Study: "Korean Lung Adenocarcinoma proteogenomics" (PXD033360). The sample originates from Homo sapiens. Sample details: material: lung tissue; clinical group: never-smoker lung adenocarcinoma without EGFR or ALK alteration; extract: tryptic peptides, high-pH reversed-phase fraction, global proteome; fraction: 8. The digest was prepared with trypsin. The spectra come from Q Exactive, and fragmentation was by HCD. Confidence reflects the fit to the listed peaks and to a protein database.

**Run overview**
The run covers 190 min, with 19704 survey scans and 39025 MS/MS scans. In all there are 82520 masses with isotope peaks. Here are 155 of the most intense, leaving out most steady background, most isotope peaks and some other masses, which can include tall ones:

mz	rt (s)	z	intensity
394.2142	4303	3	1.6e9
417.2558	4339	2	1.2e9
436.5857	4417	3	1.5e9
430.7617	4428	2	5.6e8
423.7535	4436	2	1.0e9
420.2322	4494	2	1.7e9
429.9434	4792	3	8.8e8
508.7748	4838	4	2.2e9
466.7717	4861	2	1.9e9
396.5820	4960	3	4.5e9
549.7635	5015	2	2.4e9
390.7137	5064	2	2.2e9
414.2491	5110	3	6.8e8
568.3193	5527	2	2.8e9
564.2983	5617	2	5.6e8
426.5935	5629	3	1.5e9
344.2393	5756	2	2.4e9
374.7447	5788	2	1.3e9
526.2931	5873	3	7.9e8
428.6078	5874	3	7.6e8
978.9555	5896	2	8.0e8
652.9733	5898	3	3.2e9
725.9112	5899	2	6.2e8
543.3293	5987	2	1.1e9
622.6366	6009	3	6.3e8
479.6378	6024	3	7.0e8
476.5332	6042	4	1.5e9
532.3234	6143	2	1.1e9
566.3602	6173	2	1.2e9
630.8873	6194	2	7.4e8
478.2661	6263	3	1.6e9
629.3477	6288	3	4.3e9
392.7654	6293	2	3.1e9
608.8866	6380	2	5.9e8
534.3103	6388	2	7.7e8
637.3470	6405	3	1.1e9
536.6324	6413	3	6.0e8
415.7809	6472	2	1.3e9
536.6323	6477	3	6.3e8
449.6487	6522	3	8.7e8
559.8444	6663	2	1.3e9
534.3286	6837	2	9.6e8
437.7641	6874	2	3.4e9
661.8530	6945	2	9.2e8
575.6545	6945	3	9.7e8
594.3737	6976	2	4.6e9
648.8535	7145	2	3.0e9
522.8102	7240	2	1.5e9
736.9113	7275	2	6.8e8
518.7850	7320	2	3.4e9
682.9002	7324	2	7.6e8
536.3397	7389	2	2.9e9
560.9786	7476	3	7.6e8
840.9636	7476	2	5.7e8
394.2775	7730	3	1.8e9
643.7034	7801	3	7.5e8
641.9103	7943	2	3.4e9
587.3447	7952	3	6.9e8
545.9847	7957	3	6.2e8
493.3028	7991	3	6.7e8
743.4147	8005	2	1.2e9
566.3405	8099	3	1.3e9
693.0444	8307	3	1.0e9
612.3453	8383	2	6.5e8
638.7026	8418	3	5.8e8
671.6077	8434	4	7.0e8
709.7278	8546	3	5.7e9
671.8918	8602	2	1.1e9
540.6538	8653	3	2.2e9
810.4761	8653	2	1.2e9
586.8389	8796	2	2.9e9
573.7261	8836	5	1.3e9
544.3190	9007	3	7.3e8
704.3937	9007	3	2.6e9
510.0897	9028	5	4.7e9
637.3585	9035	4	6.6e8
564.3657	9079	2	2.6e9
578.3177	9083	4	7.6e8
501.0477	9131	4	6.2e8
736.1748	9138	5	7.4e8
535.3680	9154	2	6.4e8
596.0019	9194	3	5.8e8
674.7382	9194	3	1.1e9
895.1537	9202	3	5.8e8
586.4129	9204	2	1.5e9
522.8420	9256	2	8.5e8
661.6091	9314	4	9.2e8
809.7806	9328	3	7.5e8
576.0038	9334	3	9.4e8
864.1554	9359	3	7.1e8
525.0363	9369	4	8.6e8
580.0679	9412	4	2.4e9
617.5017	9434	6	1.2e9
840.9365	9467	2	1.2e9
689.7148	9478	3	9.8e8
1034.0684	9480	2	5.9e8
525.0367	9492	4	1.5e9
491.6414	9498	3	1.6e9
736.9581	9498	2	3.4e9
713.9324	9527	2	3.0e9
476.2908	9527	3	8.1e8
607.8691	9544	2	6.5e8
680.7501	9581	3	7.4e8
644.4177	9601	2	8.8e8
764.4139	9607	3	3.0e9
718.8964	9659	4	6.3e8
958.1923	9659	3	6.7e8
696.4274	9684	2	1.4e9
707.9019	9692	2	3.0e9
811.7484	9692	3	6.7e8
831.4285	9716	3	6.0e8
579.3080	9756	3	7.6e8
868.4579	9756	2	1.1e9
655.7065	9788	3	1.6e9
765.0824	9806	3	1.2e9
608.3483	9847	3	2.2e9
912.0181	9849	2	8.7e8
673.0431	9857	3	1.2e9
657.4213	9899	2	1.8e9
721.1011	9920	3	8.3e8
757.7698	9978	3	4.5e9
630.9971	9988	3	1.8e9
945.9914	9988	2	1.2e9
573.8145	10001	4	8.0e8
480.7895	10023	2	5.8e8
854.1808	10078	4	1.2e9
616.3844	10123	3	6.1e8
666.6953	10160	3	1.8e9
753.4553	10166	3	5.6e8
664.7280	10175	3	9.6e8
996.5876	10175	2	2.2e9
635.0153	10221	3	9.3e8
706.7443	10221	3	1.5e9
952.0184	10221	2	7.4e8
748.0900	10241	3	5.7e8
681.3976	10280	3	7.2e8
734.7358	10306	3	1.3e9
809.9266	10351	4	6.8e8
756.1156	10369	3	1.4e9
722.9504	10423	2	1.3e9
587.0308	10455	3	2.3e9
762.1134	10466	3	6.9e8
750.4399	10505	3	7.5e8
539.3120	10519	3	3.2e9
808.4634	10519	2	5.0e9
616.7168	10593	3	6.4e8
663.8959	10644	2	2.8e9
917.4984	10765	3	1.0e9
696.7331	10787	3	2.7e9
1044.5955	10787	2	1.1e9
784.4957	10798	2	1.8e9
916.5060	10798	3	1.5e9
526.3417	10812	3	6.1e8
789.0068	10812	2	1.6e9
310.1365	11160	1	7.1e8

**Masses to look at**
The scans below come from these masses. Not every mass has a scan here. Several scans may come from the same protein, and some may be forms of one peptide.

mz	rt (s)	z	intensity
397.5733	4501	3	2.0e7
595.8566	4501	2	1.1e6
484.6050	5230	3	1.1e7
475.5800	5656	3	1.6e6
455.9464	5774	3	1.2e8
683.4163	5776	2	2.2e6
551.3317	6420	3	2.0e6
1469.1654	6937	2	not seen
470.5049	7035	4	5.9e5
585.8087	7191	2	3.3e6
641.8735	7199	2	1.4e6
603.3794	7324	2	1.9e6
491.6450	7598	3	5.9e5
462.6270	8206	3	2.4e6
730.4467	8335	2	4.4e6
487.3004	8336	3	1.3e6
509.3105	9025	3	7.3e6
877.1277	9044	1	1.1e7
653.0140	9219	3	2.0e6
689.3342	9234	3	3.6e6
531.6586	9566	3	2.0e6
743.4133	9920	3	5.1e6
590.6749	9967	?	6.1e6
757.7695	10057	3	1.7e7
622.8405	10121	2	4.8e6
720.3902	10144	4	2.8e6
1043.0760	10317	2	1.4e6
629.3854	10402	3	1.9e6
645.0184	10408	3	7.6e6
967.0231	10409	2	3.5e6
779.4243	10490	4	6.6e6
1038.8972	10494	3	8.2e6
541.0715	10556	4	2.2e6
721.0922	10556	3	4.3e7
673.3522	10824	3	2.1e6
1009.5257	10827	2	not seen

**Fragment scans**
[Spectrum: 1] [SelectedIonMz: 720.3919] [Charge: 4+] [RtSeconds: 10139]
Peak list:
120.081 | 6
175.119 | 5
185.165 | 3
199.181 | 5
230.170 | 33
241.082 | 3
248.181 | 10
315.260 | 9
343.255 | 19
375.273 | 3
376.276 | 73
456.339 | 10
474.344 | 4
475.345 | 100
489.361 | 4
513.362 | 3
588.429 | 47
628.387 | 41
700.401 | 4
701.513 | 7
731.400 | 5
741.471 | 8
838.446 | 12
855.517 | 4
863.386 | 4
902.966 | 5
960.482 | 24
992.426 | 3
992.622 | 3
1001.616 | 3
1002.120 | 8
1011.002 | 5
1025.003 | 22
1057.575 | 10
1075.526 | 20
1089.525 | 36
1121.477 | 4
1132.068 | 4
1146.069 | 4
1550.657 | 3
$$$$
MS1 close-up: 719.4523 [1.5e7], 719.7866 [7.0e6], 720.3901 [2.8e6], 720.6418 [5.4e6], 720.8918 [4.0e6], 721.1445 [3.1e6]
Call: (tmt)-ILGDINSDFTRVDEDEEIIVK(tmt) (almost certain)
From: Vacuolar fusion protein CCZ1 homolog (CCZ1, P86791)
What each peak is: y2 = 475.345, y1 = 376.276, y3 = 588.429, b4 = 628.387, b17++ = 1089.525, tag ion = 230.170, b15++ = 960.482, b16++ = 1025.003, b1 = 343.255, b13++ = 838.446, b2 = 456.339, b8 = 1057.575, a1 = 315.260, b5 = 741.471, y4 = 701.513, Imm-F = 120.081, b14++ = 902.966, b11++ = 731.400, b18++ = 1146.069, b6 = 855.517, b3 = 513.362

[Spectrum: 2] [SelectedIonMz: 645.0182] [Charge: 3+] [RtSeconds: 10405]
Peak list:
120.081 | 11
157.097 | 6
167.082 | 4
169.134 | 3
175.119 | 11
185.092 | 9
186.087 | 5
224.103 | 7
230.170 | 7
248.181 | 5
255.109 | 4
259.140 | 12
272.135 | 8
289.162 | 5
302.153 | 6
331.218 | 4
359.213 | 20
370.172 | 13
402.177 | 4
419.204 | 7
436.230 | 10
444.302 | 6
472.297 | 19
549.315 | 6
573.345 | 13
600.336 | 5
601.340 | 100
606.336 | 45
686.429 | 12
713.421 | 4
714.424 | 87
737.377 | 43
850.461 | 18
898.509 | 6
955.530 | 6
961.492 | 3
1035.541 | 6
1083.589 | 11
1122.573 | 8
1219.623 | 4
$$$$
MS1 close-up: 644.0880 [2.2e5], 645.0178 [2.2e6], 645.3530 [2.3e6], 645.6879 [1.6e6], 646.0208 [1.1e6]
Call: (tmt)-EIELPSGQLMGLFNR (almost certain)
From: RNA cytidine acetyltransferase (NAT10, Q9H0A0)
What each peak is: b3 = 601.340, b4 = 714.424, y5 = 606.336, y6 = 737.377, b1 = 359.213, b2 = 472.297, y7 = 850.461, int(PSGQ) = 370.172, a3 = 573.345, a4 = 686.429, y1 = 175.119, b8 = 1083.589, Imm-F = 120.081, y3 = 436.230, int(PS) = 185.092, y2-NH3 = 272.135, y10 = 1122.573, tag ion = 230.170, y3-NH3 = 419.204, int(LMG) = 302.153, y9 = 1035.541, a2 = 444.302, y4 = 549.315, b7 = 955.530, b6 = 898.509, int(PS-CO) = 157.097, int(GQ) = 186.087, y2 = 289.162, int(PS-H2O) = 167.082, a1 = 331.218, y11 = 1219.623, y8-NH3 = 961.492

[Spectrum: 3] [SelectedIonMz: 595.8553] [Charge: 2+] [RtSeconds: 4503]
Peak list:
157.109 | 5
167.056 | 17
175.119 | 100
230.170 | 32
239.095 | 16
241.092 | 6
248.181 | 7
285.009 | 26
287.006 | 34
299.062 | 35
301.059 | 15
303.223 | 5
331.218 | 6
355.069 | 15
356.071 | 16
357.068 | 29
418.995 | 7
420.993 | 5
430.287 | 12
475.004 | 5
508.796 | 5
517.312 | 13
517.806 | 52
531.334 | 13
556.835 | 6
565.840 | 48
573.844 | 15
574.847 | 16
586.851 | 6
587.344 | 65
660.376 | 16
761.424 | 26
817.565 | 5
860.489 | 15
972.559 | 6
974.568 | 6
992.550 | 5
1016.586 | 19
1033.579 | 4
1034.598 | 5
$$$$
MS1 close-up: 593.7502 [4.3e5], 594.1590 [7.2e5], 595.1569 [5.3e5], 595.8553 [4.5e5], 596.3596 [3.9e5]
Call: (tmt)-TVTETVRR (almost certain)
From: Phospholipid-transporting ATPase ABCA3 (ABCA3, Q99758)
What each peak is: y1 = 175.119, parent-NH3++ = 587.344, tag ion = 230.170, b5 = 761.424, b7 = 1016.586, b4 = 660.376, b6 = 860.489, b3 = 531.334, b2 = 430.287, b1 = 331.218, parent-H2O++ = 586.851, y1-H2O = 157.109, b7++ = 508.796, a1 = 303.223

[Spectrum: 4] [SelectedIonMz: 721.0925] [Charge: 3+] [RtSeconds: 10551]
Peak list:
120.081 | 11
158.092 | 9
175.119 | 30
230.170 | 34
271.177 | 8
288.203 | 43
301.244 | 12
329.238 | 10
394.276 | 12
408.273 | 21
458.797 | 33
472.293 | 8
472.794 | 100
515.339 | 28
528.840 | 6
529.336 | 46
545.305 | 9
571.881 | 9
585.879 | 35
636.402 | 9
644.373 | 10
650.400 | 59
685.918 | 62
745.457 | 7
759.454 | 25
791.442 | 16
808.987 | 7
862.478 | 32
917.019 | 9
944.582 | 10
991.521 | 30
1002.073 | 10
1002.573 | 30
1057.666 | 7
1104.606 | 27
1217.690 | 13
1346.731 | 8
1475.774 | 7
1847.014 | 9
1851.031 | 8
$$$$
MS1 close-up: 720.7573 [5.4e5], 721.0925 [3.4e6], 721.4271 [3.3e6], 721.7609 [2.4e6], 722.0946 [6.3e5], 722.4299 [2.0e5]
Call: (tmt)-VK(tmt)EEIIEAFVQELR (almost certain)
From: Vasodilator-stimulated phosphoprotein (VASP, P50552)
What each peak is: b4++ = 472.794, b8++ = 685.918, b7++ = 650.400, b5++ = 529.336, y2 = 288.203, b6++ = 585.879, tag ion = 230.170, y7 = 862.478, y1 = 175.119, y8 = 991.521, y9 = 1104.606, b9++ = 759.454, b3++ = 408.273, y6 = 791.442, y10 = 1217.690, a1 = 301.244, Imm-F = 120.081, b4 = 944.582, y5 = 644.373, b1 = 329.238, y1-NH3 = 158.092, y13++ = 917.019, y4 = 545.305, y2-NH3 = 271.177, y11 = 1346.731, y12 = 1475.774, b10++ = 808.987, b5 = 1057.666

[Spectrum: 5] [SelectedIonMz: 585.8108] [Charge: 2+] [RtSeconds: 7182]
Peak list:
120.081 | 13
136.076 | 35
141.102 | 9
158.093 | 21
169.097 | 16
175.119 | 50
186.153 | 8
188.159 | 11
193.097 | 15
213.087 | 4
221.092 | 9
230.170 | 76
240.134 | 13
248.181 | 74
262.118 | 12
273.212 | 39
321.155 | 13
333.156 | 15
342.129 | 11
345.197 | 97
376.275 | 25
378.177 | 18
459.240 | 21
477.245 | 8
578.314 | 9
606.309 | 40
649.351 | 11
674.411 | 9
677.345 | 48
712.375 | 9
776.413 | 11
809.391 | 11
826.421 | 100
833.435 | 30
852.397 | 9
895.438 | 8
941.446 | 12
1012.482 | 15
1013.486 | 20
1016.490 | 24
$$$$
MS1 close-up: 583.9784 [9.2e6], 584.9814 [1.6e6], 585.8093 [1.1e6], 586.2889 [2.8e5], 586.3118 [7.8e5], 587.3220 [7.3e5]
Call: (tmt)-N(deam)NFAVGYR (almost certain)
From: Non-selective voltage-gated ion channel VDAC2 (VDAC2, P45880)
What each peak is: y7 = 826.421, b1 = 345.197, tag ion = 230.170, y1 = 175.119, b4 = 677.345, b3 = 606.309, Imm-Y = 136.076, b6 = 833.435, b2 = 459.240, y1-NH3 = 158.093, y3-NH3 = 378.177, int(GY-CO) = 193.097, int(NFA) = 333.156, y2-NH3 = 321.155, Imm-F = 120.081, int(NF) = 262.118, b5 = 776.413, a4 = 649.351, y7-NH3 = 809.391, int(GY) = 221.092, a3 = 578.314, y6 = 712.375, y4-NH3 = 477.245

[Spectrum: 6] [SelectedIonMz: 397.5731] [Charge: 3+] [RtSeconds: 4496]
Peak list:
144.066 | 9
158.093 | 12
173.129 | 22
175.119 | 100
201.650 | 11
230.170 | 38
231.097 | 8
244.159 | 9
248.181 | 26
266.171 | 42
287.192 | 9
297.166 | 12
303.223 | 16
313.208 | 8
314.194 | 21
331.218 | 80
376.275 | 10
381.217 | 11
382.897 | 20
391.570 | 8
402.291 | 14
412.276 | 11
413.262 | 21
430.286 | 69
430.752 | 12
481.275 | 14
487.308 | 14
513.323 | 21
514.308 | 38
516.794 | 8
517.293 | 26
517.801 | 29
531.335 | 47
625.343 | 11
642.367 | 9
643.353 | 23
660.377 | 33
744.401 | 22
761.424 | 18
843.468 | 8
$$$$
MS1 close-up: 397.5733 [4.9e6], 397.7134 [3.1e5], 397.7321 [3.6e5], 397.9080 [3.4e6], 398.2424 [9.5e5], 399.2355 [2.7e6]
The same neutral mass as scan 3, at another charge and at about the same time. The peaks in common include scan 3's b1, b2, b3, b4, b5 and y1.
Call: (tmt)-TVTETVRR (almost certain)
From: Phospholipid-transporting ATPase ABCA3 (ABCA3, Q99758)
What each peak is: y1 = 175.119, b1 = 331.218, b2 = 430.286, b3 = 531.335, y4++ = 266.171, tag ion = 230.170, y4-NH3 = 514.308, b4 = 660.377, y5-NH3 = 643.353, y6-NH3 = 744.401, b3-H2O = 513.323, y3-NH3 = 413.262, y2-NH3 = 314.194, b5 = 761.424, a1 = 303.223, a2 = 402.291, y1-NH3 = 158.093, y7++ = 430.752, y6++ = 381.217, b2-H2O = 412.276, b4-H2O = 642.367, y2-H2O = 313.208, y7-NH3 = 843.468, int(TE) = 231.097, parent-H2O+++ = 391.570

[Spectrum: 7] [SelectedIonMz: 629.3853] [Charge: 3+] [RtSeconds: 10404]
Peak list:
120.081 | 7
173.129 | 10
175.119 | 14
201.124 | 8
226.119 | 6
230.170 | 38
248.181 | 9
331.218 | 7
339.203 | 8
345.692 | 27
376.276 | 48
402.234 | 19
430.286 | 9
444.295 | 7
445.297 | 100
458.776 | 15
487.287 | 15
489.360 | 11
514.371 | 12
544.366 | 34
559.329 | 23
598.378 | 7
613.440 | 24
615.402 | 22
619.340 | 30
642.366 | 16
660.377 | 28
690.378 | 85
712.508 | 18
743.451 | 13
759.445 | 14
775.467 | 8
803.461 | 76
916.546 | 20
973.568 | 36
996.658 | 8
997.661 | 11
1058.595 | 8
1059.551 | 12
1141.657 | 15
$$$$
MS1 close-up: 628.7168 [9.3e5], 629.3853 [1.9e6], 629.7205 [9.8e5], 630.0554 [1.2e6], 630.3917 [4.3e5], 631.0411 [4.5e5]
Call: (tmt)-TVETVEGGGLVVILLR via the M+2 peak (almost certain)
From: RNA cytidine acetyltransferase (NAT10, Q9H0A0)
What each peak is: tag ion = 230.170, b4 = 660.377, y5 = 613.440, b3 = 559.329, y6 = 712.508, b4-H2O = 642.366, y1 = 175.119, b5 = 759.445, y4 = 514.371, b9 = 1059.551, y10 M+1 = 997.661, b2 = 430.286, y10 = 996.658, b1 = 331.218

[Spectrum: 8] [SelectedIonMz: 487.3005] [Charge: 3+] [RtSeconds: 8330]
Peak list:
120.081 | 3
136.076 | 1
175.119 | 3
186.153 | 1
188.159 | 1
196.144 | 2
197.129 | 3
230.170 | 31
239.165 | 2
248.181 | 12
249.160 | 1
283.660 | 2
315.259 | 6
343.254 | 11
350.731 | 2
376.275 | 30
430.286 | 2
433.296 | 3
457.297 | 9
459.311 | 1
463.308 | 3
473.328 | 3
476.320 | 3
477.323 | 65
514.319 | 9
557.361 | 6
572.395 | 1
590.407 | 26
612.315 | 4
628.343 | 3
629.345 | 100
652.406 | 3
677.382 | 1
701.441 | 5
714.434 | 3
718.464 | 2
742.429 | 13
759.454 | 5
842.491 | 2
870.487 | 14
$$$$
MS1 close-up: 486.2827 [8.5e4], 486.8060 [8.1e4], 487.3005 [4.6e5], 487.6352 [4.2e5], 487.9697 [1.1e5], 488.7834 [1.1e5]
Call: (tmt)-INGDLQITK(tmt) (almost certain)
From: Galectin-related protein (LGALSL, Q3ZCW2)
What each peak is: b4 = 629.345, y2 = 477.323, tag ion = 230.170, y1 = 376.275, y3 = 590.407, b6 = 870.487, b5 = 742.429, b1 = 343.254, b3 = 514.319, b2 = 457.297, a1 = 315.259, y4-NH3 = 701.441, b4-NH3 = 612.315, a5 = 714.434, a6 = 842.491, y2++ = 239.165, y4 = 718.464, y4-H2O++ = 350.731, y2-H2O = 459.311, y3-H2O = 572.395

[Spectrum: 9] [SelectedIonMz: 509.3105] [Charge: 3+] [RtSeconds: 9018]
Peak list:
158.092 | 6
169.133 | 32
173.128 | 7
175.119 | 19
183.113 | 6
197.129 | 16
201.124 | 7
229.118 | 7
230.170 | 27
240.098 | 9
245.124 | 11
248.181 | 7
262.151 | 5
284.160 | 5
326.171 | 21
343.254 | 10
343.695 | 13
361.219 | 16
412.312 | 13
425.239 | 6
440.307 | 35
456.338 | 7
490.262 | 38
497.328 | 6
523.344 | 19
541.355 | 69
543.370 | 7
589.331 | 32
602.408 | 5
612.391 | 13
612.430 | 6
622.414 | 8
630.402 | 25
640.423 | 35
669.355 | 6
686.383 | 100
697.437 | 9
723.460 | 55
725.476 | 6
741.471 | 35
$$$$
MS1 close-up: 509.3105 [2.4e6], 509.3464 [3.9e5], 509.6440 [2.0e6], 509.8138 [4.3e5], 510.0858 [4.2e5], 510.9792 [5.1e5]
Call: (tmt)-PITVTVPVEVSR (highly likely)
From: Clusterin (CLU, P10909)
What each peak is: y6 = 686.383, b3 = 541.355, b5-H2O = 723.460, y4 = 490.262, b5 = 741.471, b2 = 440.307, b4 = 640.423, int(VP-CO) = 169.133, y5 = 589.331, tag ion = 230.170, int(PVE) = 326.171, y1 = 175.119, b3-H2O = 523.344, int(VP) = 197.129, y3 = 361.219, y6++ = 343.695, a2 = 412.312, y2-NH3 = 245.124, b4-H2O = 622.414, int(TV-CO) = 173.128, int(VE) = 229.118, int(TV) = 201.124, int(TV-H2O) = 183.113, a4 = 612.430, int(VPVE) = 425.239, y6-NH3 = 669.355, y1-NH3 = 158.092, y2 = 262.151

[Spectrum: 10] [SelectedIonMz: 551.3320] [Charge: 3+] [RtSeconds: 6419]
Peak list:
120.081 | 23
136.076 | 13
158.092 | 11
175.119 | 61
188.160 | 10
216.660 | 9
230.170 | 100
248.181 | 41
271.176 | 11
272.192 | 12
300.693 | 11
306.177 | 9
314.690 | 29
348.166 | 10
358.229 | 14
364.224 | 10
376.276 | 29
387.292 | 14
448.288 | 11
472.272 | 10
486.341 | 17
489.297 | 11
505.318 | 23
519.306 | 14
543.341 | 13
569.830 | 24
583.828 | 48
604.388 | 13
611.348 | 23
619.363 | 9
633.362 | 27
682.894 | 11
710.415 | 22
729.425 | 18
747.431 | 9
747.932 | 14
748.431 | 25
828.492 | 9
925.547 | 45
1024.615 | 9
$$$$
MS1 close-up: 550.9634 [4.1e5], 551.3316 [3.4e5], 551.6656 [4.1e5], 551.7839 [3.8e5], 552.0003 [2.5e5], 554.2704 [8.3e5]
Call: (tmt)-QNRVPVNEVVIR (almost certain)
From: Pentatricopeptide repeat-containing protein 1, mitochondrial (PTCD1, O75127)
What each peak is: tag ion = 230.170, y1 = 175.119, b8++ = 583.828, y8 = 925.547, b3++ = 314.690, b9++ = 633.362, b3-NH3 = 611.348, b4-NH3 = 710.415, y6 = 729.425, y4 = 486.341, b1 = 358.229, b7++ = 519.306, b10++ = 682.894, y1-NH3 = 158.092, y2-NH3 = 271.176, b4++ = 364.224, b2 = 472.272, y9 = 1024.615, b3-NH3++ = 306.177, y7 = 828.492

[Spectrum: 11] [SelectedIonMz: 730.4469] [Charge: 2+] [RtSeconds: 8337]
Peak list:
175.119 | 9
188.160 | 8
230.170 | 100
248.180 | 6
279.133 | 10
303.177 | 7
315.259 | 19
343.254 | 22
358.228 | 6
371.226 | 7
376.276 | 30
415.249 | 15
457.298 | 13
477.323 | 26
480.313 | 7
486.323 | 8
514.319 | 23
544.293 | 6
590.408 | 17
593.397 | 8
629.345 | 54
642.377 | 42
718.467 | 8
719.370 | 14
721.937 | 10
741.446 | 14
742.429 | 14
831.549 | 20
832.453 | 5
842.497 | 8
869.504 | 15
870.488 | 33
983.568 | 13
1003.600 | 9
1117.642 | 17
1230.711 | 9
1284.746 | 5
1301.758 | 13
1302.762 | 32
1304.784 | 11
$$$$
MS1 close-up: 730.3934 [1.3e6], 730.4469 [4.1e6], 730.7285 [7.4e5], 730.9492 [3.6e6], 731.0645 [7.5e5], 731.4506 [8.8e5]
Same neutral mass as scan 8, in a different charge state and at about the same time. The peaks in common include scan 8's b3, b4, b5, b6, y1, y2, y3 and y4.
Call: (tmt)-INGDLQITK(tmt) (almost certain)
From: Galectin-related protein (LGALSL, Q3ZCW2)
What each peak is: tag ion = 230.170, b4 = 629.345, b6 = 870.488, y1 = 376.276, y2 = 477.323, b3 = 514.319, b1 = 343.254, y5 = 831.549, a1 = 315.259, y8 = 1117.642, y3 = 590.408, b5 = 742.429, b2 = 457.298, b7 = 983.568, parent-NH3++ = 721.937, y7 = 1003.600, y4 = 718.467, a3 = 486.323, a6 = 842.497

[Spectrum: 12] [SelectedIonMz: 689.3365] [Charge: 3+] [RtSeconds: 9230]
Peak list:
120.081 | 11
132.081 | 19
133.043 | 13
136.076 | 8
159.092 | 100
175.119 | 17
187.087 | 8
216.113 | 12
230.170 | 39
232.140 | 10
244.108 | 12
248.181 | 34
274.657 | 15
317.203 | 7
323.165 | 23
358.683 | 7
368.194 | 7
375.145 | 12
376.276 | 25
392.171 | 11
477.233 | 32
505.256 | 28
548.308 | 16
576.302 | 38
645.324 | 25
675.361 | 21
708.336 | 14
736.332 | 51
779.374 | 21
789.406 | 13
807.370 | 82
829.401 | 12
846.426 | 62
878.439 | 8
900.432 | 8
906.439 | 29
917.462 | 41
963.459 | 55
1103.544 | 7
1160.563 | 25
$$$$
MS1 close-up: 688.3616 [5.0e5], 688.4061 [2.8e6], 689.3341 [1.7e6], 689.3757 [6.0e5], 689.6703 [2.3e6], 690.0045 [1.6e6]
Call: (tmt)-SC(cam)VC(cam)AVGWAGNGILC(cam)GR (almost certain)
From: Cartilage oligomeric matrix protein (COMP, P49747)
What each peak is: Imm-W = 159.092, b5 = 807.370, y8 = 846.426, b7 = 963.459, b4 = 736.332, y9 = 917.462, tag ion = 230.170, b3 = 576.302, b2 = 477.233, b6 = 906.439, y4 = 505.256, y11 = 1160.563, y6 = 675.361, a5 = 779.374, y1 = 175.119, a3 = 548.308, a4 = 708.336, y7 = 789.406, Imm-C(cam) = 133.043, int(GW-CO) = 216.113, y8-NH3 = 829.401, int(GW) = 244.108, y3-NH3 = 375.145, y3 = 392.171, y2 = 232.140, a6 = 878.439, y9-NH3 = 900.432, y10 = 1103.544, b1 = 317.203

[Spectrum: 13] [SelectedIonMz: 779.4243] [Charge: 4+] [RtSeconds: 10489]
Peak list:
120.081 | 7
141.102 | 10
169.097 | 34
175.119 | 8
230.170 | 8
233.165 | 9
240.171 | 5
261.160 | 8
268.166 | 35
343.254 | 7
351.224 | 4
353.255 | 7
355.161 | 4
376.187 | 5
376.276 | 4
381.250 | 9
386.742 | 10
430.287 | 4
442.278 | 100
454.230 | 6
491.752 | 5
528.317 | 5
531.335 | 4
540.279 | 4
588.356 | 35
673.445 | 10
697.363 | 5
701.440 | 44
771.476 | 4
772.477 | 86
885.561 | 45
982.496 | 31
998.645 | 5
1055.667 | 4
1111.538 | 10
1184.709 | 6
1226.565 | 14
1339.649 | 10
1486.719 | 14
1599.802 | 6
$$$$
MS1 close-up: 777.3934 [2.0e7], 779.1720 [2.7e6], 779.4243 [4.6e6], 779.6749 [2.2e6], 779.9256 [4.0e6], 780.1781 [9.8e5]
Call: (tmt)-LSTGIALIGEPAVIFLDEPSTGM(ox)DPVAR (highly likely)
From: Phospholipid-transporting ATPase ABCA3 (ABCA3, Q99758)
What each peak is: y4 = 442.278, b6 = 772.477, b7 = 885.561, b5 = 701.440, int(PAV) = 268.166, b4 = 588.356, int(PA) = 169.097, y10-CH4SO = 982.496, y12-CH4SO = 1226.565, y14-CH4SO = 1486.719, a5 = 673.445, y11-CH4SO = 1111.538, int(PA-CO) = 141.102, y13-CH4SO = 1339.649, int(PAVI) = 381.250, int(IF-CO) = 233.165, int(IF) = 261.160, tag ion = 230.170, y1 = 175.119, b1 = 343.254, Imm-F = 120.081, b10 = 1184.709, y15-CH4SO = 1599.802, b8 = 998.645, int(FLD) = 376.187, y7-CH4SO = 697.363, int(PAVIF) = 528.317, b3 = 531.335, int(GEPA) = 355.161, y5-NH3 = 540.279, b2 = 430.287, b9 = 1055.667

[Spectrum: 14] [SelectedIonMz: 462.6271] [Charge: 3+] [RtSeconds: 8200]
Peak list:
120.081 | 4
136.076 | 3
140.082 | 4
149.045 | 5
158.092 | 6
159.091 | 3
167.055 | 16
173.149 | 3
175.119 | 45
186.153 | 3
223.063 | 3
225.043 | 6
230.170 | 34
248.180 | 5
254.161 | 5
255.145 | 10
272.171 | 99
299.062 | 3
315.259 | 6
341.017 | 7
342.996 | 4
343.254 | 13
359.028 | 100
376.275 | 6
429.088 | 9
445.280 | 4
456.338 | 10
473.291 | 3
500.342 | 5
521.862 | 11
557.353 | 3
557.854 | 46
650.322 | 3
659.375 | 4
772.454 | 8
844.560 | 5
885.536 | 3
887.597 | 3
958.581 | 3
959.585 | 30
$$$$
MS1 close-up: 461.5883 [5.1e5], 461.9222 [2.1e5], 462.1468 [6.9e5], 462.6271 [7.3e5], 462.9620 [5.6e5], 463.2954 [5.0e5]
Call: (tmt)-LLWK(tmt)DPR (highly likely)
From: Cartilage oligomeric matrix protein (COMP, P49747)
What each peak is: y2 = 272.171, b5++ = 557.854, y1 = 175.119, tag ion = 230.170, b1 = 343.254, b2 = 456.338, y2-NH3 = 255.145, int(LWK(tmt)D) = 772.454, a1 = 315.259, y1-NH3 = 158.092, y2-H2O = 254.161, b4++ = 500.342, int(WK(tmt)D) = 659.375, int(K(tmt)D) = 473.291, Imm-W = 159.091

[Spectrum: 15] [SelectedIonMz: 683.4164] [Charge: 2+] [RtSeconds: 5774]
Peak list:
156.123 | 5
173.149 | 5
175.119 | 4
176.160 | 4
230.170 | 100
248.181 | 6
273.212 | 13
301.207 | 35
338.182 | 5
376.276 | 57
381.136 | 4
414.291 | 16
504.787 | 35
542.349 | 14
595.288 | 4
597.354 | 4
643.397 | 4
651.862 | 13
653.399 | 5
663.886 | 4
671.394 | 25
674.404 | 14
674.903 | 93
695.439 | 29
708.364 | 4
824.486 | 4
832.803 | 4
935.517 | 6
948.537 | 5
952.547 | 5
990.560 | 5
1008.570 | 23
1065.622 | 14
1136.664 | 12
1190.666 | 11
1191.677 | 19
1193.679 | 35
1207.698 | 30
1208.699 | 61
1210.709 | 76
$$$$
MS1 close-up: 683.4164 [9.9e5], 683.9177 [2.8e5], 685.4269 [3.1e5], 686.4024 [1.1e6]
Call: (tmt)-ALQEYRK(tmt) (almost certain)
From: Clusterin (CLU, P10909)
What each peak is: tag ion = 230.170, parent-NH3++ = 674.903, y1 = 376.276, b1 = 301.207, y3 = 695.439, b4 = 671.394, b2 = 414.291, b3 = 542.349, parent-H2O++ = 674.404, y6 = 1065.622, a1 = 273.212, y5-NH3 = 935.517, b6 = 990.560, y5 = 952.547, a4 = 643.397, y4 = 824.486

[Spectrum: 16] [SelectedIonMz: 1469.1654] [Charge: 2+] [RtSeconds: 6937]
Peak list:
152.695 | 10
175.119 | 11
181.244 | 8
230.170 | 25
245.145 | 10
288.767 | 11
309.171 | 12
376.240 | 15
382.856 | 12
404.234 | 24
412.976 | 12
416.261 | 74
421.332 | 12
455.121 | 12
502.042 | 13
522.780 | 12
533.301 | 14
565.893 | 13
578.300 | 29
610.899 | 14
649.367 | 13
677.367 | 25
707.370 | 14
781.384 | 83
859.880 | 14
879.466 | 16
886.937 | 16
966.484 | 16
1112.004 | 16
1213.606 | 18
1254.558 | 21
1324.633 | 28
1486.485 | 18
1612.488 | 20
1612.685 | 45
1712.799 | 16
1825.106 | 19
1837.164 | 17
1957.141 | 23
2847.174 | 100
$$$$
Call: (tmt)-SSSSVTTSETQPC(cam)TPSSSDYSDLQR via the M+1 peak (highly likely)
From: Vasodilator-stimulated phosphoprotein (VASP, P50552)
What each peak is: y6 = 781.384, y3 = 416.261, y14 = 1612.685, b4 = 578.300, b11 = 1324.633, tag ion = 230.170, b5 = 677.367, b2 = 404.234, y11 = 1254.558, b8 = 966.484, b7 = 879.466, a2 = 376.240, a5 = 649.367, y1 = 175.119

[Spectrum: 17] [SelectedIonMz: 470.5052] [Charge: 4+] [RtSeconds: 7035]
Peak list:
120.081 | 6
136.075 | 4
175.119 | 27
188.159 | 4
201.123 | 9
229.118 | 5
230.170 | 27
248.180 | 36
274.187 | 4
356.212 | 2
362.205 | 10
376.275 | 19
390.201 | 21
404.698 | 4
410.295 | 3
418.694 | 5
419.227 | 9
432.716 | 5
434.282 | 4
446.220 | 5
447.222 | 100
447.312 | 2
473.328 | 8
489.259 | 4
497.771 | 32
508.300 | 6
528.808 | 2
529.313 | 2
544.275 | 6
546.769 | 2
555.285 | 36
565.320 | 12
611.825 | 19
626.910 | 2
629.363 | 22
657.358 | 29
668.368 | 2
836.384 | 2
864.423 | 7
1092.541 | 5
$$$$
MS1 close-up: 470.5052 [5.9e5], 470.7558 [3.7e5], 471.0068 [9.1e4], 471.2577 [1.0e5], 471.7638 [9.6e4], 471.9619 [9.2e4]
Call: (tmt)-C(cam)GPLIDLC(cam)RGPHVR (almost certain)
From: Threonine--tRNA ligase 1, cytoplasmic (TARS1, P26639)
What each peak is: b2 = 447.222, y9++ = 555.285, y8++ = 497.771, b4 = 657.358, y1 = 175.119, tag ion = 230.170, a4 = 629.363, b1 = 390.201, y10++ = 611.825, y5 = 565.320, a1 = 362.205, int(ID-CO) = 201.123, a2 = 419.227, y7-NH3 = 864.423, y4 = 508.300, b3 = 544.275, int(ID) = 229.118, y7-NH3++ = 432.716, y9-NH3 = 1092.541, y8-NH3++ = 489.259, y2 = 274.187, y9-NH3++ = 546.769, y11++ = 668.368

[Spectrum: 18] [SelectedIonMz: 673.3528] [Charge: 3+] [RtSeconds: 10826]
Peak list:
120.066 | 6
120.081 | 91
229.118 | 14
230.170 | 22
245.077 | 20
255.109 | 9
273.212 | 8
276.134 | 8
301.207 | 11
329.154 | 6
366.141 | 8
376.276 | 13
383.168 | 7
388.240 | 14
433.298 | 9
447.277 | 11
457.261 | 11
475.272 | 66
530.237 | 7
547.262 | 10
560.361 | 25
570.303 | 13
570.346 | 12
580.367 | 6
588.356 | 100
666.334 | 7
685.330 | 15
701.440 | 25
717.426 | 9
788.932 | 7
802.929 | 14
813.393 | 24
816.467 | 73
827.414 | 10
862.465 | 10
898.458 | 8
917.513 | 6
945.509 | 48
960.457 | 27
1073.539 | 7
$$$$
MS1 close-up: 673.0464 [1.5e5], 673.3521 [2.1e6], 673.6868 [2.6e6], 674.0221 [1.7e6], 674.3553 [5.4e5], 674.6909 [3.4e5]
Call: (tmt)-ASSIIDELFQDRFFT (almost certain)
From: Clusterin (CLU, P10909)
What each peak is: b4 = 588.356, Imm-F = 120.081, b6 = 816.467, b3 = 475.272, b7 = 945.509, y7 = 960.457, a4 = 560.361, b5 = 701.440, y6 = 813.393, tag ion = 230.170, int(DE) = 245.077, y5 = 685.330, b12++ = 802.929, int(ID) = 229.118, b2 = 388.240, y4 = 570.303, b4-H2O = 570.346, a3 = 447.277, b3-H2O = 457.261, b1 = 301.207, int(FQDR) = 547.262, int(FQ) = 276.134, a1 = 273.212, y8 = 1073.539, a7 = 917.513, y1 = 120.066

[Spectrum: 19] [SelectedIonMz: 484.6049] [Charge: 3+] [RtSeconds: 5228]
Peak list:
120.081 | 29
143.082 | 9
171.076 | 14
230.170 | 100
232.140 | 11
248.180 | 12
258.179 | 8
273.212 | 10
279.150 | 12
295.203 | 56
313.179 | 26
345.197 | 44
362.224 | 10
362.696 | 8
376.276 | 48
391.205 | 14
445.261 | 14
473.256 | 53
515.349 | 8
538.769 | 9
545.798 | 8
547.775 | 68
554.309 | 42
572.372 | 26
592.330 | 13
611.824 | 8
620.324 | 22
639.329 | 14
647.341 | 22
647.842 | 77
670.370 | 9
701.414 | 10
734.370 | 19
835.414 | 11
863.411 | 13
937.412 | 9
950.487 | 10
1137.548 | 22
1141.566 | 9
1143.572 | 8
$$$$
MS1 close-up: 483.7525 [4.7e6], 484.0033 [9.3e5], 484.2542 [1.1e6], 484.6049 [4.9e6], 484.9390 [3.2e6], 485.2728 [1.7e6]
Call: (tmt)-DQFNEGRK(tmt) (almost certain)
From: Phospholipid-transporting ATPase ABCA3 (ABCA3, Q99758)
What each peak is: tag ion = 230.170, y3++ = 295.203, b2 = 473.256, y1 = 376.276, b1 = 345.197, y7++ = 554.309, Imm-F = 120.081, y3-NH3 = 572.372, b3 = 620.324, b4 = 734.370, a2 = 445.261, b5 = 863.411, a3 = 592.330, a5 = 835.414, y4-NH3 = 701.414, b7++ = 538.769, y2-NH3 = 515.349, y7-NH3++ = 545.798, y2-NH3++ = 258.179

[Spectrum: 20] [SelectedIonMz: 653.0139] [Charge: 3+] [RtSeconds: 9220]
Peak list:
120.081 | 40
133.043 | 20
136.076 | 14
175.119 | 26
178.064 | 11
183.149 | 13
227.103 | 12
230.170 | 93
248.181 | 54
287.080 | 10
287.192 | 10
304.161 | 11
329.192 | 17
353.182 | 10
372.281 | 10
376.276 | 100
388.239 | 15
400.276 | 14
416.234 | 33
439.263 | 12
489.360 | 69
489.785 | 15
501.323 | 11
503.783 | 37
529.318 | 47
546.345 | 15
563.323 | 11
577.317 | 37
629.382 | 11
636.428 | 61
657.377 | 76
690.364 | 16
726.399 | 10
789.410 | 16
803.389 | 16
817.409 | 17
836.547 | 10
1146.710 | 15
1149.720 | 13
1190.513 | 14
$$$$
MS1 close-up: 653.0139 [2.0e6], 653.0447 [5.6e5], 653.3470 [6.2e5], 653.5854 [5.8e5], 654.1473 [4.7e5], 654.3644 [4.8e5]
Call: (tmt)-GELQC(cam)C(cam)GSSLFLK(tmt) (almost certain)
From: Phospholipid-transporting ATPase ABCA3 (ABCA3, Q99758)
What each peak is: y1 = 376.276, tag ion = 230.170, b4 = 657.377, y2 = 489.360, y3 = 636.428, b3 = 529.318, Imm-F = 120.081, b2 = 416.234, Imm-C(cam) = 133.043, b5 = 817.409, a5 = 789.410, a2 = 388.239, b9-H2O = 1190.513, a4 = 629.382, a3 = 501.323, y5 = 836.547, b1 = 287.192

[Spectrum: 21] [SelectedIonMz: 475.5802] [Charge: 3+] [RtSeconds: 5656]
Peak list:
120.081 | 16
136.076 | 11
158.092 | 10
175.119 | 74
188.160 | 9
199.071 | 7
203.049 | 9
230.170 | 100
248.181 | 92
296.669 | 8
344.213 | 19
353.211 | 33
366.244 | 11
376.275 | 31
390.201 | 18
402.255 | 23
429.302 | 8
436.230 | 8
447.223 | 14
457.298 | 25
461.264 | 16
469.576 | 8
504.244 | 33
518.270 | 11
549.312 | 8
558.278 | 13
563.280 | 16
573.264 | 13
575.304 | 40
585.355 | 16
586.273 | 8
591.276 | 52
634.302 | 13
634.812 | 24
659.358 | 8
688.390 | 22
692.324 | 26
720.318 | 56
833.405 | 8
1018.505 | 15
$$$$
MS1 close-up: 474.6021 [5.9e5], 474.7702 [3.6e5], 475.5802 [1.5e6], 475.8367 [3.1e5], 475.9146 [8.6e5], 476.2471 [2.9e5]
Call: (tmt)-C(cam)GGSELNFRR (almost certain)
From: WD repeat-containing protein 75 (WDR75, Q8IWA0)
What each peak is: tag ion = 230.170, y1 = 175.119, b5 = 720.318, b4 = 591.276, y4-NH3 = 575.304, b3 = 504.244, y5++ = 353.211, a5 = 692.324, y5-NH3 = 688.390, b1 = 390.201, a4 = 563.280, Imm-F = 120.081, y3-NH3 = 461.264, y9-NH3 = 1018.505, b2 = 447.223, b4-H2O = 573.264, y9++ = 518.270, y1-NH3 = 158.092, parent-H2O+++ = 469.576, b6 = 833.405, y4++ = 296.669

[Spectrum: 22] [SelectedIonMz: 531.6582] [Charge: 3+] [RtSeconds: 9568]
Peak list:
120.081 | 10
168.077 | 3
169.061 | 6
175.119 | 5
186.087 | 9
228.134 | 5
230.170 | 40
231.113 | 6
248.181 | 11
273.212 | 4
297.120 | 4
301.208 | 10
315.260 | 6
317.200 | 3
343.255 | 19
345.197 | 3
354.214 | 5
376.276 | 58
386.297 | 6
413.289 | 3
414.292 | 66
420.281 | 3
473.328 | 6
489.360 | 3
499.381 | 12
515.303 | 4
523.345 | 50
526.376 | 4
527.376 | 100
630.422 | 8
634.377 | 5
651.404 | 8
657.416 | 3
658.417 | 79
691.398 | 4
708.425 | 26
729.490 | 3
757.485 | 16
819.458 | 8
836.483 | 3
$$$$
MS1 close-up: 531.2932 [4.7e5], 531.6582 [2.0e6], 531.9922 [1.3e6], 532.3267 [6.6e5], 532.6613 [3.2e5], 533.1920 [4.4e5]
Call: (tmt)-LAIMVQGQFK(tmt) (almost certain)
From: Phospholipid-transporting ATPase ABCA3 (ABCA3, Q99758)
What each peak is: b3 = 527.376, b4 = 658.417, b2 = 414.292, y1 = 376.276, y2 = 523.345, tag ion = 230.170, y4 = 708.425, b1 = 343.255, b5 = 757.485, a3 = 499.381, Imm-F = 120.081, int(QG) = 186.087, a4 = 630.422, y5-NH3 = 819.458, y3 = 651.404, a2 = 386.297, a1 = 315.260, y3-NH3 = 634.377, int(VQ) = 228.134, y4-NH3 = 691.398, y5 = 836.483, a5 = 729.490

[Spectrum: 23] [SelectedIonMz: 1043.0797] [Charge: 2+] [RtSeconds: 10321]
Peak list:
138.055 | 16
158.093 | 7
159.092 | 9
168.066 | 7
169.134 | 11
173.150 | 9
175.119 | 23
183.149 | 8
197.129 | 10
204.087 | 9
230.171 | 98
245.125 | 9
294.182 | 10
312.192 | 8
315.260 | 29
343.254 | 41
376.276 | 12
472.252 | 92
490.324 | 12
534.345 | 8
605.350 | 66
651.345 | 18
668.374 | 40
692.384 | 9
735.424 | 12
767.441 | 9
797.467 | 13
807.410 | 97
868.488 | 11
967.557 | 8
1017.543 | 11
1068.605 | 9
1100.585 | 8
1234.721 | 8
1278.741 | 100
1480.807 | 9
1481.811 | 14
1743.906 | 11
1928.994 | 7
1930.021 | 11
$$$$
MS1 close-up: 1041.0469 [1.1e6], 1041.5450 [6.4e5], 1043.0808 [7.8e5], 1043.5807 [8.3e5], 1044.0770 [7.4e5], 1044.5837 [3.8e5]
Call: (tmt)-LFDSDPITVTVPVE(-h2o)VSR (more likely than not); alternatively (tmt)-LFDSDPITVTVPVEVS(-h2o)R (less likely)
The peaks do not settle the modification site.
From: Clusterin (CLU, P10909)
What each peak is for the leading candidate: y12 = 1278.741, tag ion = 230.171, b5 = 807.410, y4 = 472.252, b3 = 605.350, b1 = 343.254, y6 = 668.374, a1 = 315.260, y1 = 175.119, y6-NH3 = 651.345, y14 M+1 = 1481.811, b2 = 490.324, int(VP-CO) = 169.134, b7 = 1017.543, y8 = 868.488, int(PIT-H2O) = 294.182, int(VP) = 197.129, y14 = 1480.807, y7 = 767.441, b4 = 692.384, y10 = 1068.605, y2-NH3 = 245.125, y9 = 967.557, int(PIT) = 312.192, b8-H2O = 1100.585, y1-NH3 = 158.093

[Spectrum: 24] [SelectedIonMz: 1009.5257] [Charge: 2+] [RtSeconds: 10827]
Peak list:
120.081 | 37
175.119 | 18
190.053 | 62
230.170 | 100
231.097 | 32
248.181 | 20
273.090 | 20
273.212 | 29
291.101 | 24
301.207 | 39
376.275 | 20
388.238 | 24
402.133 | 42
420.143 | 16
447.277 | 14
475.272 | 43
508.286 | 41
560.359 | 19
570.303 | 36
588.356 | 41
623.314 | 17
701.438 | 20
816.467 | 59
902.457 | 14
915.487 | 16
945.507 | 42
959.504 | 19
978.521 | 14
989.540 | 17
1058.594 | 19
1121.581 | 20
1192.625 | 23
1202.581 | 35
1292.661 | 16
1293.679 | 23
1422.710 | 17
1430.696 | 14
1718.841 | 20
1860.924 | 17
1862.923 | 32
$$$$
The same neutral mass as scan 18, in a different charge state and at about the same time. Recurring here: that scan's b1, b2, b3, b4, b5, b6, b7 and y4.
Call: (tmt)-ASSIIDELFQDRFFT (almost certain)
From: Clusterin (CLU, P10909)
What each peak is: tag ion = 230.170, b6 = 816.467, b3 = 475.272, b7 = 945.507, b4 = 588.356, b1 = 301.207, Imm-F = 120.081, y4 = 570.303, y9 = 1202.581, a1 = 273.212, b2 = 388.238, b5 = 701.438, b8 = 1058.594, a4 = 560.359, a3 = 447.277, y11 = 1430.696

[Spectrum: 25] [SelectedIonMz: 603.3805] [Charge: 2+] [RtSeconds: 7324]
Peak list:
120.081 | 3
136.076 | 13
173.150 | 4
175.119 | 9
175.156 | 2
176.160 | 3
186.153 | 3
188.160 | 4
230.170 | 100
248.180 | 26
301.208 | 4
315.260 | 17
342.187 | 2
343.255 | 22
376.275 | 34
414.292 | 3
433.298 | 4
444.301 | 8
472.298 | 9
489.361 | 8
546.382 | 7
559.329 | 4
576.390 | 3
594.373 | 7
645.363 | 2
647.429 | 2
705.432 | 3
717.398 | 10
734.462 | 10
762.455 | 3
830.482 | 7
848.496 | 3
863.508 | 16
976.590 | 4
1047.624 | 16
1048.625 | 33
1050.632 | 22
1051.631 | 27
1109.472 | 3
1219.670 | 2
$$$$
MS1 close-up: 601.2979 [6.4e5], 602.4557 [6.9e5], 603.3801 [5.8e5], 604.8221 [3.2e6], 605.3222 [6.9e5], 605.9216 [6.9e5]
Call: (tmt)-LESTGLK(tmt) (almost certain)
From: Intron Large complex component GCFC2 (GCFC2, P16383)
What each peak is: tag ion = 230.170, y1 = 376.275, b1 = 343.255, a1 = 315.260, y6 = 863.508, b5 = 717.398, y5 = 734.462, b2 = 472.298, y2 = 489.361, a2 = 444.301, y3 = 546.382, parent-H2O++ = 594.373, b6 = 830.482, b3 = 559.329, y4 = 647.429

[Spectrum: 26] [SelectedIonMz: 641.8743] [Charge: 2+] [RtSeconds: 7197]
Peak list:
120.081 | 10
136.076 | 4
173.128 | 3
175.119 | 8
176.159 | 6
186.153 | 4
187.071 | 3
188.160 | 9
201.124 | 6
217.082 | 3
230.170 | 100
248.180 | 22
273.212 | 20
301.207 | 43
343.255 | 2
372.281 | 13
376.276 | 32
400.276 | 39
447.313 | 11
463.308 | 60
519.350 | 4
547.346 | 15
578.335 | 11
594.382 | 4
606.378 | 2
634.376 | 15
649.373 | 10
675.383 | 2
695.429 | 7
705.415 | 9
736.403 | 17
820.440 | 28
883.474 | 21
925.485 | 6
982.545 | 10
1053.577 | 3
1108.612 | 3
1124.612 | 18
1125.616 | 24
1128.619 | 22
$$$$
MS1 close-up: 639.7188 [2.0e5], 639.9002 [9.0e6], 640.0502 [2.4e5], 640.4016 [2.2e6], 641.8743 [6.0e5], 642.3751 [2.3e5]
Call: (tmt)-AVFSADSK(tmt) (almost certain)
From: WD repeat-containing protein 75 (WDR75, Q8IWA0)
What each peak is: tag ion = 230.170, y2 = 463.308, b1 = 301.207, b2 = 400.276, y1 = 376.276, b6 = 820.440, y6 = 883.474, a1 = 273.212, y5 = 736.403, b3 = 547.346, b4 = 634.376, a2 = 372.281, y3 = 578.335, y7 = 982.545, Imm-F = 120.081, y4 = 649.373, b5 = 705.415, a3 = 519.350, int(AD) = 187.071, a4 = 606.378

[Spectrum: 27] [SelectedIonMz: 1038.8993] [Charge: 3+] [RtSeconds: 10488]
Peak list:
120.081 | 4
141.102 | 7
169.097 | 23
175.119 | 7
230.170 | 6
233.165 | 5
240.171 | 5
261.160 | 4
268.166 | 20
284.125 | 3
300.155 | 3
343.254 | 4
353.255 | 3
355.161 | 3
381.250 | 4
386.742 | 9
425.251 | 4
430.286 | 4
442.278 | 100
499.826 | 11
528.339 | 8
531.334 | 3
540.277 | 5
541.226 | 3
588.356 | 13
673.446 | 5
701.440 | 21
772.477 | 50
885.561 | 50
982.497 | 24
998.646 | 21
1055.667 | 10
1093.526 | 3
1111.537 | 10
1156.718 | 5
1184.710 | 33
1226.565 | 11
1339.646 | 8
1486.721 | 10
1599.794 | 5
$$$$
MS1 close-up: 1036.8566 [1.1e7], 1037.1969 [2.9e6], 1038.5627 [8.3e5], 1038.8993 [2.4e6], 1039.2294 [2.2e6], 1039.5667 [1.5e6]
Same neutral mass as scan 13, in a different charge state and at about the same time. Shared peaks include scan 13's b5, b6, b7, b8, b9, b10, y1 and y4.
Call: (tmt)-LSTGIALIGEPAVIFLDEPSTGM(ox)DPVAR (highly likely)
From: Phospholipid-transporting ATPase ABCA3 (ABCA3, Q99758)
What each peak is: y4 = 442.278, b7 = 885.561, b6 = 772.477, b10 = 1184.710, y10-CH4SO = 982.497, int(PA) = 169.097, b8 = 998.646, b5 = 701.440, int(PAV) = 268.166, b4 = 588.356, y12-CH4SO = 1226.565, b9 = 1055.667, y14-CH4SO = 1486.721, y11-CH4SO = 1111.537, y13-CH4SO = 1339.646, y1 = 175.119, int(PA-CO) = 141.102, tag ion = 230.170, a5 = 673.446, int(IF-CO) = 233.165, a10 = 1156.718, y5-NH3 = 540.277, y15-CH4SO = 1599.794, int(IF) = 261.160, y4-NH3 = 425.251, b2 = 430.286, Imm-F = 120.081, b1 = 343.254, int(PAVI) = 381.250, int(IGE) = 300.155, int(GEPA) = 355.161, b3 = 531.334, int(GEP) = 284.125

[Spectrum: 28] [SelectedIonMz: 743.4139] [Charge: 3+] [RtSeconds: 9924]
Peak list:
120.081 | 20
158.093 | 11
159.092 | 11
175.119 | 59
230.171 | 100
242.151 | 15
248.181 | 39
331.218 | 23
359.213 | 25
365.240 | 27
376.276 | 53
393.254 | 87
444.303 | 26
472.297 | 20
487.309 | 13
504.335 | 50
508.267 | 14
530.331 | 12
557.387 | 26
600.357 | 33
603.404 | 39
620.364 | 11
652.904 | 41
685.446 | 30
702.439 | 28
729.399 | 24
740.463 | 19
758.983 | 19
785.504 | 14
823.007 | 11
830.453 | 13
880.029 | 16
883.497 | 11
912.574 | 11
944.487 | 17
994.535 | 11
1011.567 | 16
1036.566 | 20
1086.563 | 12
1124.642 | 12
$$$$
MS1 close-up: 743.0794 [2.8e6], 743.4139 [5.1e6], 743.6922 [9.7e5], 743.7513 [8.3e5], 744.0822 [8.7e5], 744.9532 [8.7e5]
Call: (tmt)-ELQETNAALQDVRELLR via the M+1 peak (almost certain)
From: Cartilage oligomeric matrix protein (COMP, P49747)
What each peak is: tag ion = 230.171, y6++ = 393.254, y1 = 175.119, b3 = 600.357, a2 = 444.303, b1 = 359.213, b4 = 729.399, a1 = 331.218, b2 = 472.297, b6 = 944.487, y8-NH3 = 1011.567, int(LQ) = 242.151, y6 = 785.504, b5 = 830.453, y4 = 530.331, y9-NH3 = 1124.642, b8 = 1086.563, y1-NH3 = 158.093, y7-NH3 = 883.497

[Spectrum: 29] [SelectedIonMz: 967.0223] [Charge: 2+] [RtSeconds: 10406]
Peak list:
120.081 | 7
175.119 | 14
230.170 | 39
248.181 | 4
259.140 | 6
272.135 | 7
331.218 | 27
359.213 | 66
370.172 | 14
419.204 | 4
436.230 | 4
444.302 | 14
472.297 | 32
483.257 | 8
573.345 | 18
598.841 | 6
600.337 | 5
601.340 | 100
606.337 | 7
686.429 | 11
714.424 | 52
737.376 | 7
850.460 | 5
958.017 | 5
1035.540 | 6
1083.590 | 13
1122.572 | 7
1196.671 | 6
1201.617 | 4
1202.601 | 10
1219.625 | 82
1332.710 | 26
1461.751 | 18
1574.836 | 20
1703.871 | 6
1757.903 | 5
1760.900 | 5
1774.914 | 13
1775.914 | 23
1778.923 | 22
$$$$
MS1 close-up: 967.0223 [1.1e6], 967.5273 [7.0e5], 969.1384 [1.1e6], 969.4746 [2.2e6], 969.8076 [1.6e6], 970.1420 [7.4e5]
Same neutral mass as scan 2, at another charge and at about the same time. The peaks in common include scan 2's y1, y3, y5, y6, y7, y9, y10 and y11.
Call: (tmt)-EIELPSGQLMGLFNR (almost certain)
From: RNA cytidine acetyltransferase (NAT10, Q9H0A0)
What each peak is: b3 = 601.340, y11 = 1219.625, b1 = 359.213, b4 = 714.424, tag ion = 230.170, b2 = 472.297, a1 = 331.218, y12 = 1332.710, y14 = 1574.836, y13 = 1461.751, a3 = 573.345, y1 = 175.119, a2 = 444.302, int(PSGQ) = 370.172, b8 = 1083.590, a4 = 686.429, y11-NH3 = 1202.601, int(PSGQL) = 483.257, y10 = 1122.572, y5 = 606.337, y6 = 737.376, y2-NH3 = 272.135, Imm-F = 120.081, b9 = 1196.671, y9 = 1035.540, parent-H2O++ = 958.017, y7 = 850.460, y11-H2O = 1201.617, y3 = 436.230, y3-NH3 = 419.204

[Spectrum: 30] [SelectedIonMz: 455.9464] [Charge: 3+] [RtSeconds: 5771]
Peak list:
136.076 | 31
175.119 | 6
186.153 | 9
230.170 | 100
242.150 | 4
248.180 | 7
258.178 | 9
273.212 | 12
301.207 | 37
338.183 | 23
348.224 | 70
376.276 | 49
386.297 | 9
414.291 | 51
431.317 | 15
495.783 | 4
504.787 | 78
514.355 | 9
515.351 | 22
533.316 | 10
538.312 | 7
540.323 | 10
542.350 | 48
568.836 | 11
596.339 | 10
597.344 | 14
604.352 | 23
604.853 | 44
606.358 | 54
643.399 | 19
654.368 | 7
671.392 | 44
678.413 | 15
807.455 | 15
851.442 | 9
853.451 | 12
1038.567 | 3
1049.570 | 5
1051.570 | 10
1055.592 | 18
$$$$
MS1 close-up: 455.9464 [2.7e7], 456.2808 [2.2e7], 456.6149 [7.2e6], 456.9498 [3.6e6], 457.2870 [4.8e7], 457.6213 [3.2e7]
Same neutral mass as scan 15, at another charge and at about the same time. Recurring here: scan 15's b1, b2, b3, b4 and y1.
Call: (tmt)-ALQEYRK(tmt) (highly likely)
From: Clusterin (CLU, P10909)
What each peak is: tag ion = 230.170, y3++ = 348.224, b2 = 414.291, y1 = 376.276, b3 = 542.350, b4 = 671.392, b1 = 301.207, Imm-Y = 136.076, y2-NH3 = 515.351, a4 = 643.399, y3-NH3 = 678.413, y4-NH3 = 807.455, a1 = 273.212, y6++ = 533.316, a2 = 386.297, a3 = 514.355, y2-NH3++ = 258.178, b4-NH3 = 654.368, b6++ = 495.783, int(LQ) = 242.150

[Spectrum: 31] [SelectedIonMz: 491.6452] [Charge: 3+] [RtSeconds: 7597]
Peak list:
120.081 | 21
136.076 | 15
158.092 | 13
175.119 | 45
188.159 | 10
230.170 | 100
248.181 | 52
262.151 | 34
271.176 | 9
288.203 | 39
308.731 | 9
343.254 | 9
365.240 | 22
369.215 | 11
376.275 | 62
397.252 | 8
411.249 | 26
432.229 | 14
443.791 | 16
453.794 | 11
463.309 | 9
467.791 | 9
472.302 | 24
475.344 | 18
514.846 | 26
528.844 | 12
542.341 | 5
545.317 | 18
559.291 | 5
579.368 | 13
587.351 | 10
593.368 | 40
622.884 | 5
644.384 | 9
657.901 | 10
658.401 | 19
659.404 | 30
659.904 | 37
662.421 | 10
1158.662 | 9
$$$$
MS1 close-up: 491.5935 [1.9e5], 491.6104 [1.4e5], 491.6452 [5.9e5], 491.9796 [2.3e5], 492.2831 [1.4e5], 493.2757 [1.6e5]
Call: (tmt)-GK(tmt)LEGLELR (almost certain)
From: Leucine zipper putative tumor suppressor 1 (LZTS1, Q9Y250)
What each peak is: tag ion = 230.170, y1 = 175.119, b7++ = 593.368, y2 = 288.203, b5++ = 472.302, b4++ = 443.791, y1-NH3 = 158.092, b6++ = 528.844, y5 = 587.351, y2-NH3 = 271.176

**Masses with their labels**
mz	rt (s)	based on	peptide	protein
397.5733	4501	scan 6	(tmt)-TVTETVRR	ABCA3
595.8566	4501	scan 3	(tmt)-TVTETVRR	ABCA3
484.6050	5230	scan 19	(tmt)-DQFNEGRK(tmt)	ABCA3
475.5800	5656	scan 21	(tmt)-C(cam)GGSELNFRR	WDR75
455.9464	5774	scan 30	(tmt)-ALQEYRK(tmt)	CLU
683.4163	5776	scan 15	(tmt)-ALQEYRK(tmt)	CLU
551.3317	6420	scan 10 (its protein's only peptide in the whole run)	(tmt)-QNRVPVNEVVIR	PTCD1 (rests on one peptide)
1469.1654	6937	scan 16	(tmt)-SSSSVTTSETQPC(cam)TPSSSDYSDLQR via the M+1 peak	VASP
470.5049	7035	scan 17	(tmt)-C(cam)GPLIDLC(cam)RGPHVR	TARS1
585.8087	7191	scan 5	(tmt)-N(deam)NFAVGYR	VDAC2
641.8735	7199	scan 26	(tmt)-AVFSADSK(tmt)	WDR75
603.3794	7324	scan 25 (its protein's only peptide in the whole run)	(tmt)-LESTGLK(tmt)	GCFC2 (rests on one peptide)
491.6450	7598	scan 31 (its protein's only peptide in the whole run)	(tmt)-GK(tmt)LEGLELR	LZTS1 (rests on one peptide)
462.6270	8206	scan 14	(tmt)-LLWK(tmt)DPR	COMP
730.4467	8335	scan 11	(tmt)-INGDLQITK(tmt)	LGALSL
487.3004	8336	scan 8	(tmt)-INGDLQITK(tmt)	LGALSL
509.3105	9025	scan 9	(tmt)-PITVTVPVEVSR	CLU
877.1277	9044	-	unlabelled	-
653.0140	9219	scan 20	(tmt)-GELQC(cam)C(cam)GSSLFLK(tmt)	ABCA3
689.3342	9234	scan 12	(tmt)-SC(cam)VC(cam)AVGWAGNGILC(cam)GR	COMP
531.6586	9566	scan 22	(tmt)-LAIMVQGQFK(tmt)	ABCA3
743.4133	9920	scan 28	(tmt)-ELQETNAALQDVRELLR via the M+1 peak	COMP
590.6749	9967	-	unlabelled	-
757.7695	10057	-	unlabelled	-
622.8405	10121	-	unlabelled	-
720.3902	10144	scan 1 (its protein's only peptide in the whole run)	(tmt)-ILGDINSDFTRVDEDEEIIVK(tmt)	CCZ1 (rests on one peptide)
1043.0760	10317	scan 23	(tmt)-LFDSDPITVTVPVE(-h2o)VSR (site uncertain)	CLU
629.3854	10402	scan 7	(tmt)-TVETVEGGGLVVILLR via the M+2 peak	NAT10
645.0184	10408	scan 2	(tmt)-EIELPSGQLMGLFNR	NAT10
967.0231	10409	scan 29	(tmt)-EIELPSGQLMGLFNR	NAT10
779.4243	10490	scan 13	(tmt)-LSTGIALIGEPAVIFLDEPSTGM(ox)DPVAR	ABCA3
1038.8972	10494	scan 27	(tmt)-LSTGIALIGEPAVIFLDEPSTGM(ox)DPVAR	ABCA3
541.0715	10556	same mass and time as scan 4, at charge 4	(tmt)-VK(tmt)EEIIEAFVQELR	VASP
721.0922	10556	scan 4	(tmt)-VK(tmt)EEIIEAFVQELR	VASP
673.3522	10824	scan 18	(tmt)-ASSIIDELFQDRFFT	CLU
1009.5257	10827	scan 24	(tmt)-ASSIIDELFQDRFFT	CLU

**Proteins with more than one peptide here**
- Scans 2, 7 and 29: 2 peptides of RNA cytidine acetyltransferase (NAT10, Q9H0A0). These scans cover residues 137-152 and 883-897 of its 1025 residues.
- Scans 3, 6, 13, 19, 20, 22 and 27: 5 peptides of Phospholipid-transporting ATPase ABCA3 (ABCA3, Q99758). These scans cover residues 92-99, 739-751, 1089-1096, 1523-1550 and 1584-1593 of its 1704 residues.
- Scans 4 and 16: 2 peptides of Vasodilator-stimulated phosphoprotein (VASP, P50552). These scans cover residues 322-346 and 362-375 of its 380 residues.
- Scans 9, 15, 18, 23, 24 and 30: 4 peptides of Clusterin (CLU, P10909). These scans cover residues 183-197, 409-425 and 438-444 of its 449 residues.
- Scans 12, 14 and 28: 3 peptides of Cartilage oligomeric matrix protein (COMP, P49747). These scans cover residues 37-53, 252-268 and 666-672 of its 757 residues.
- Scans 21 and 26: 2 peptides of WD repeat-containing protein 75 (WDR75, Q8IWA0). These scans cover residues 12-29 of its 830 residues.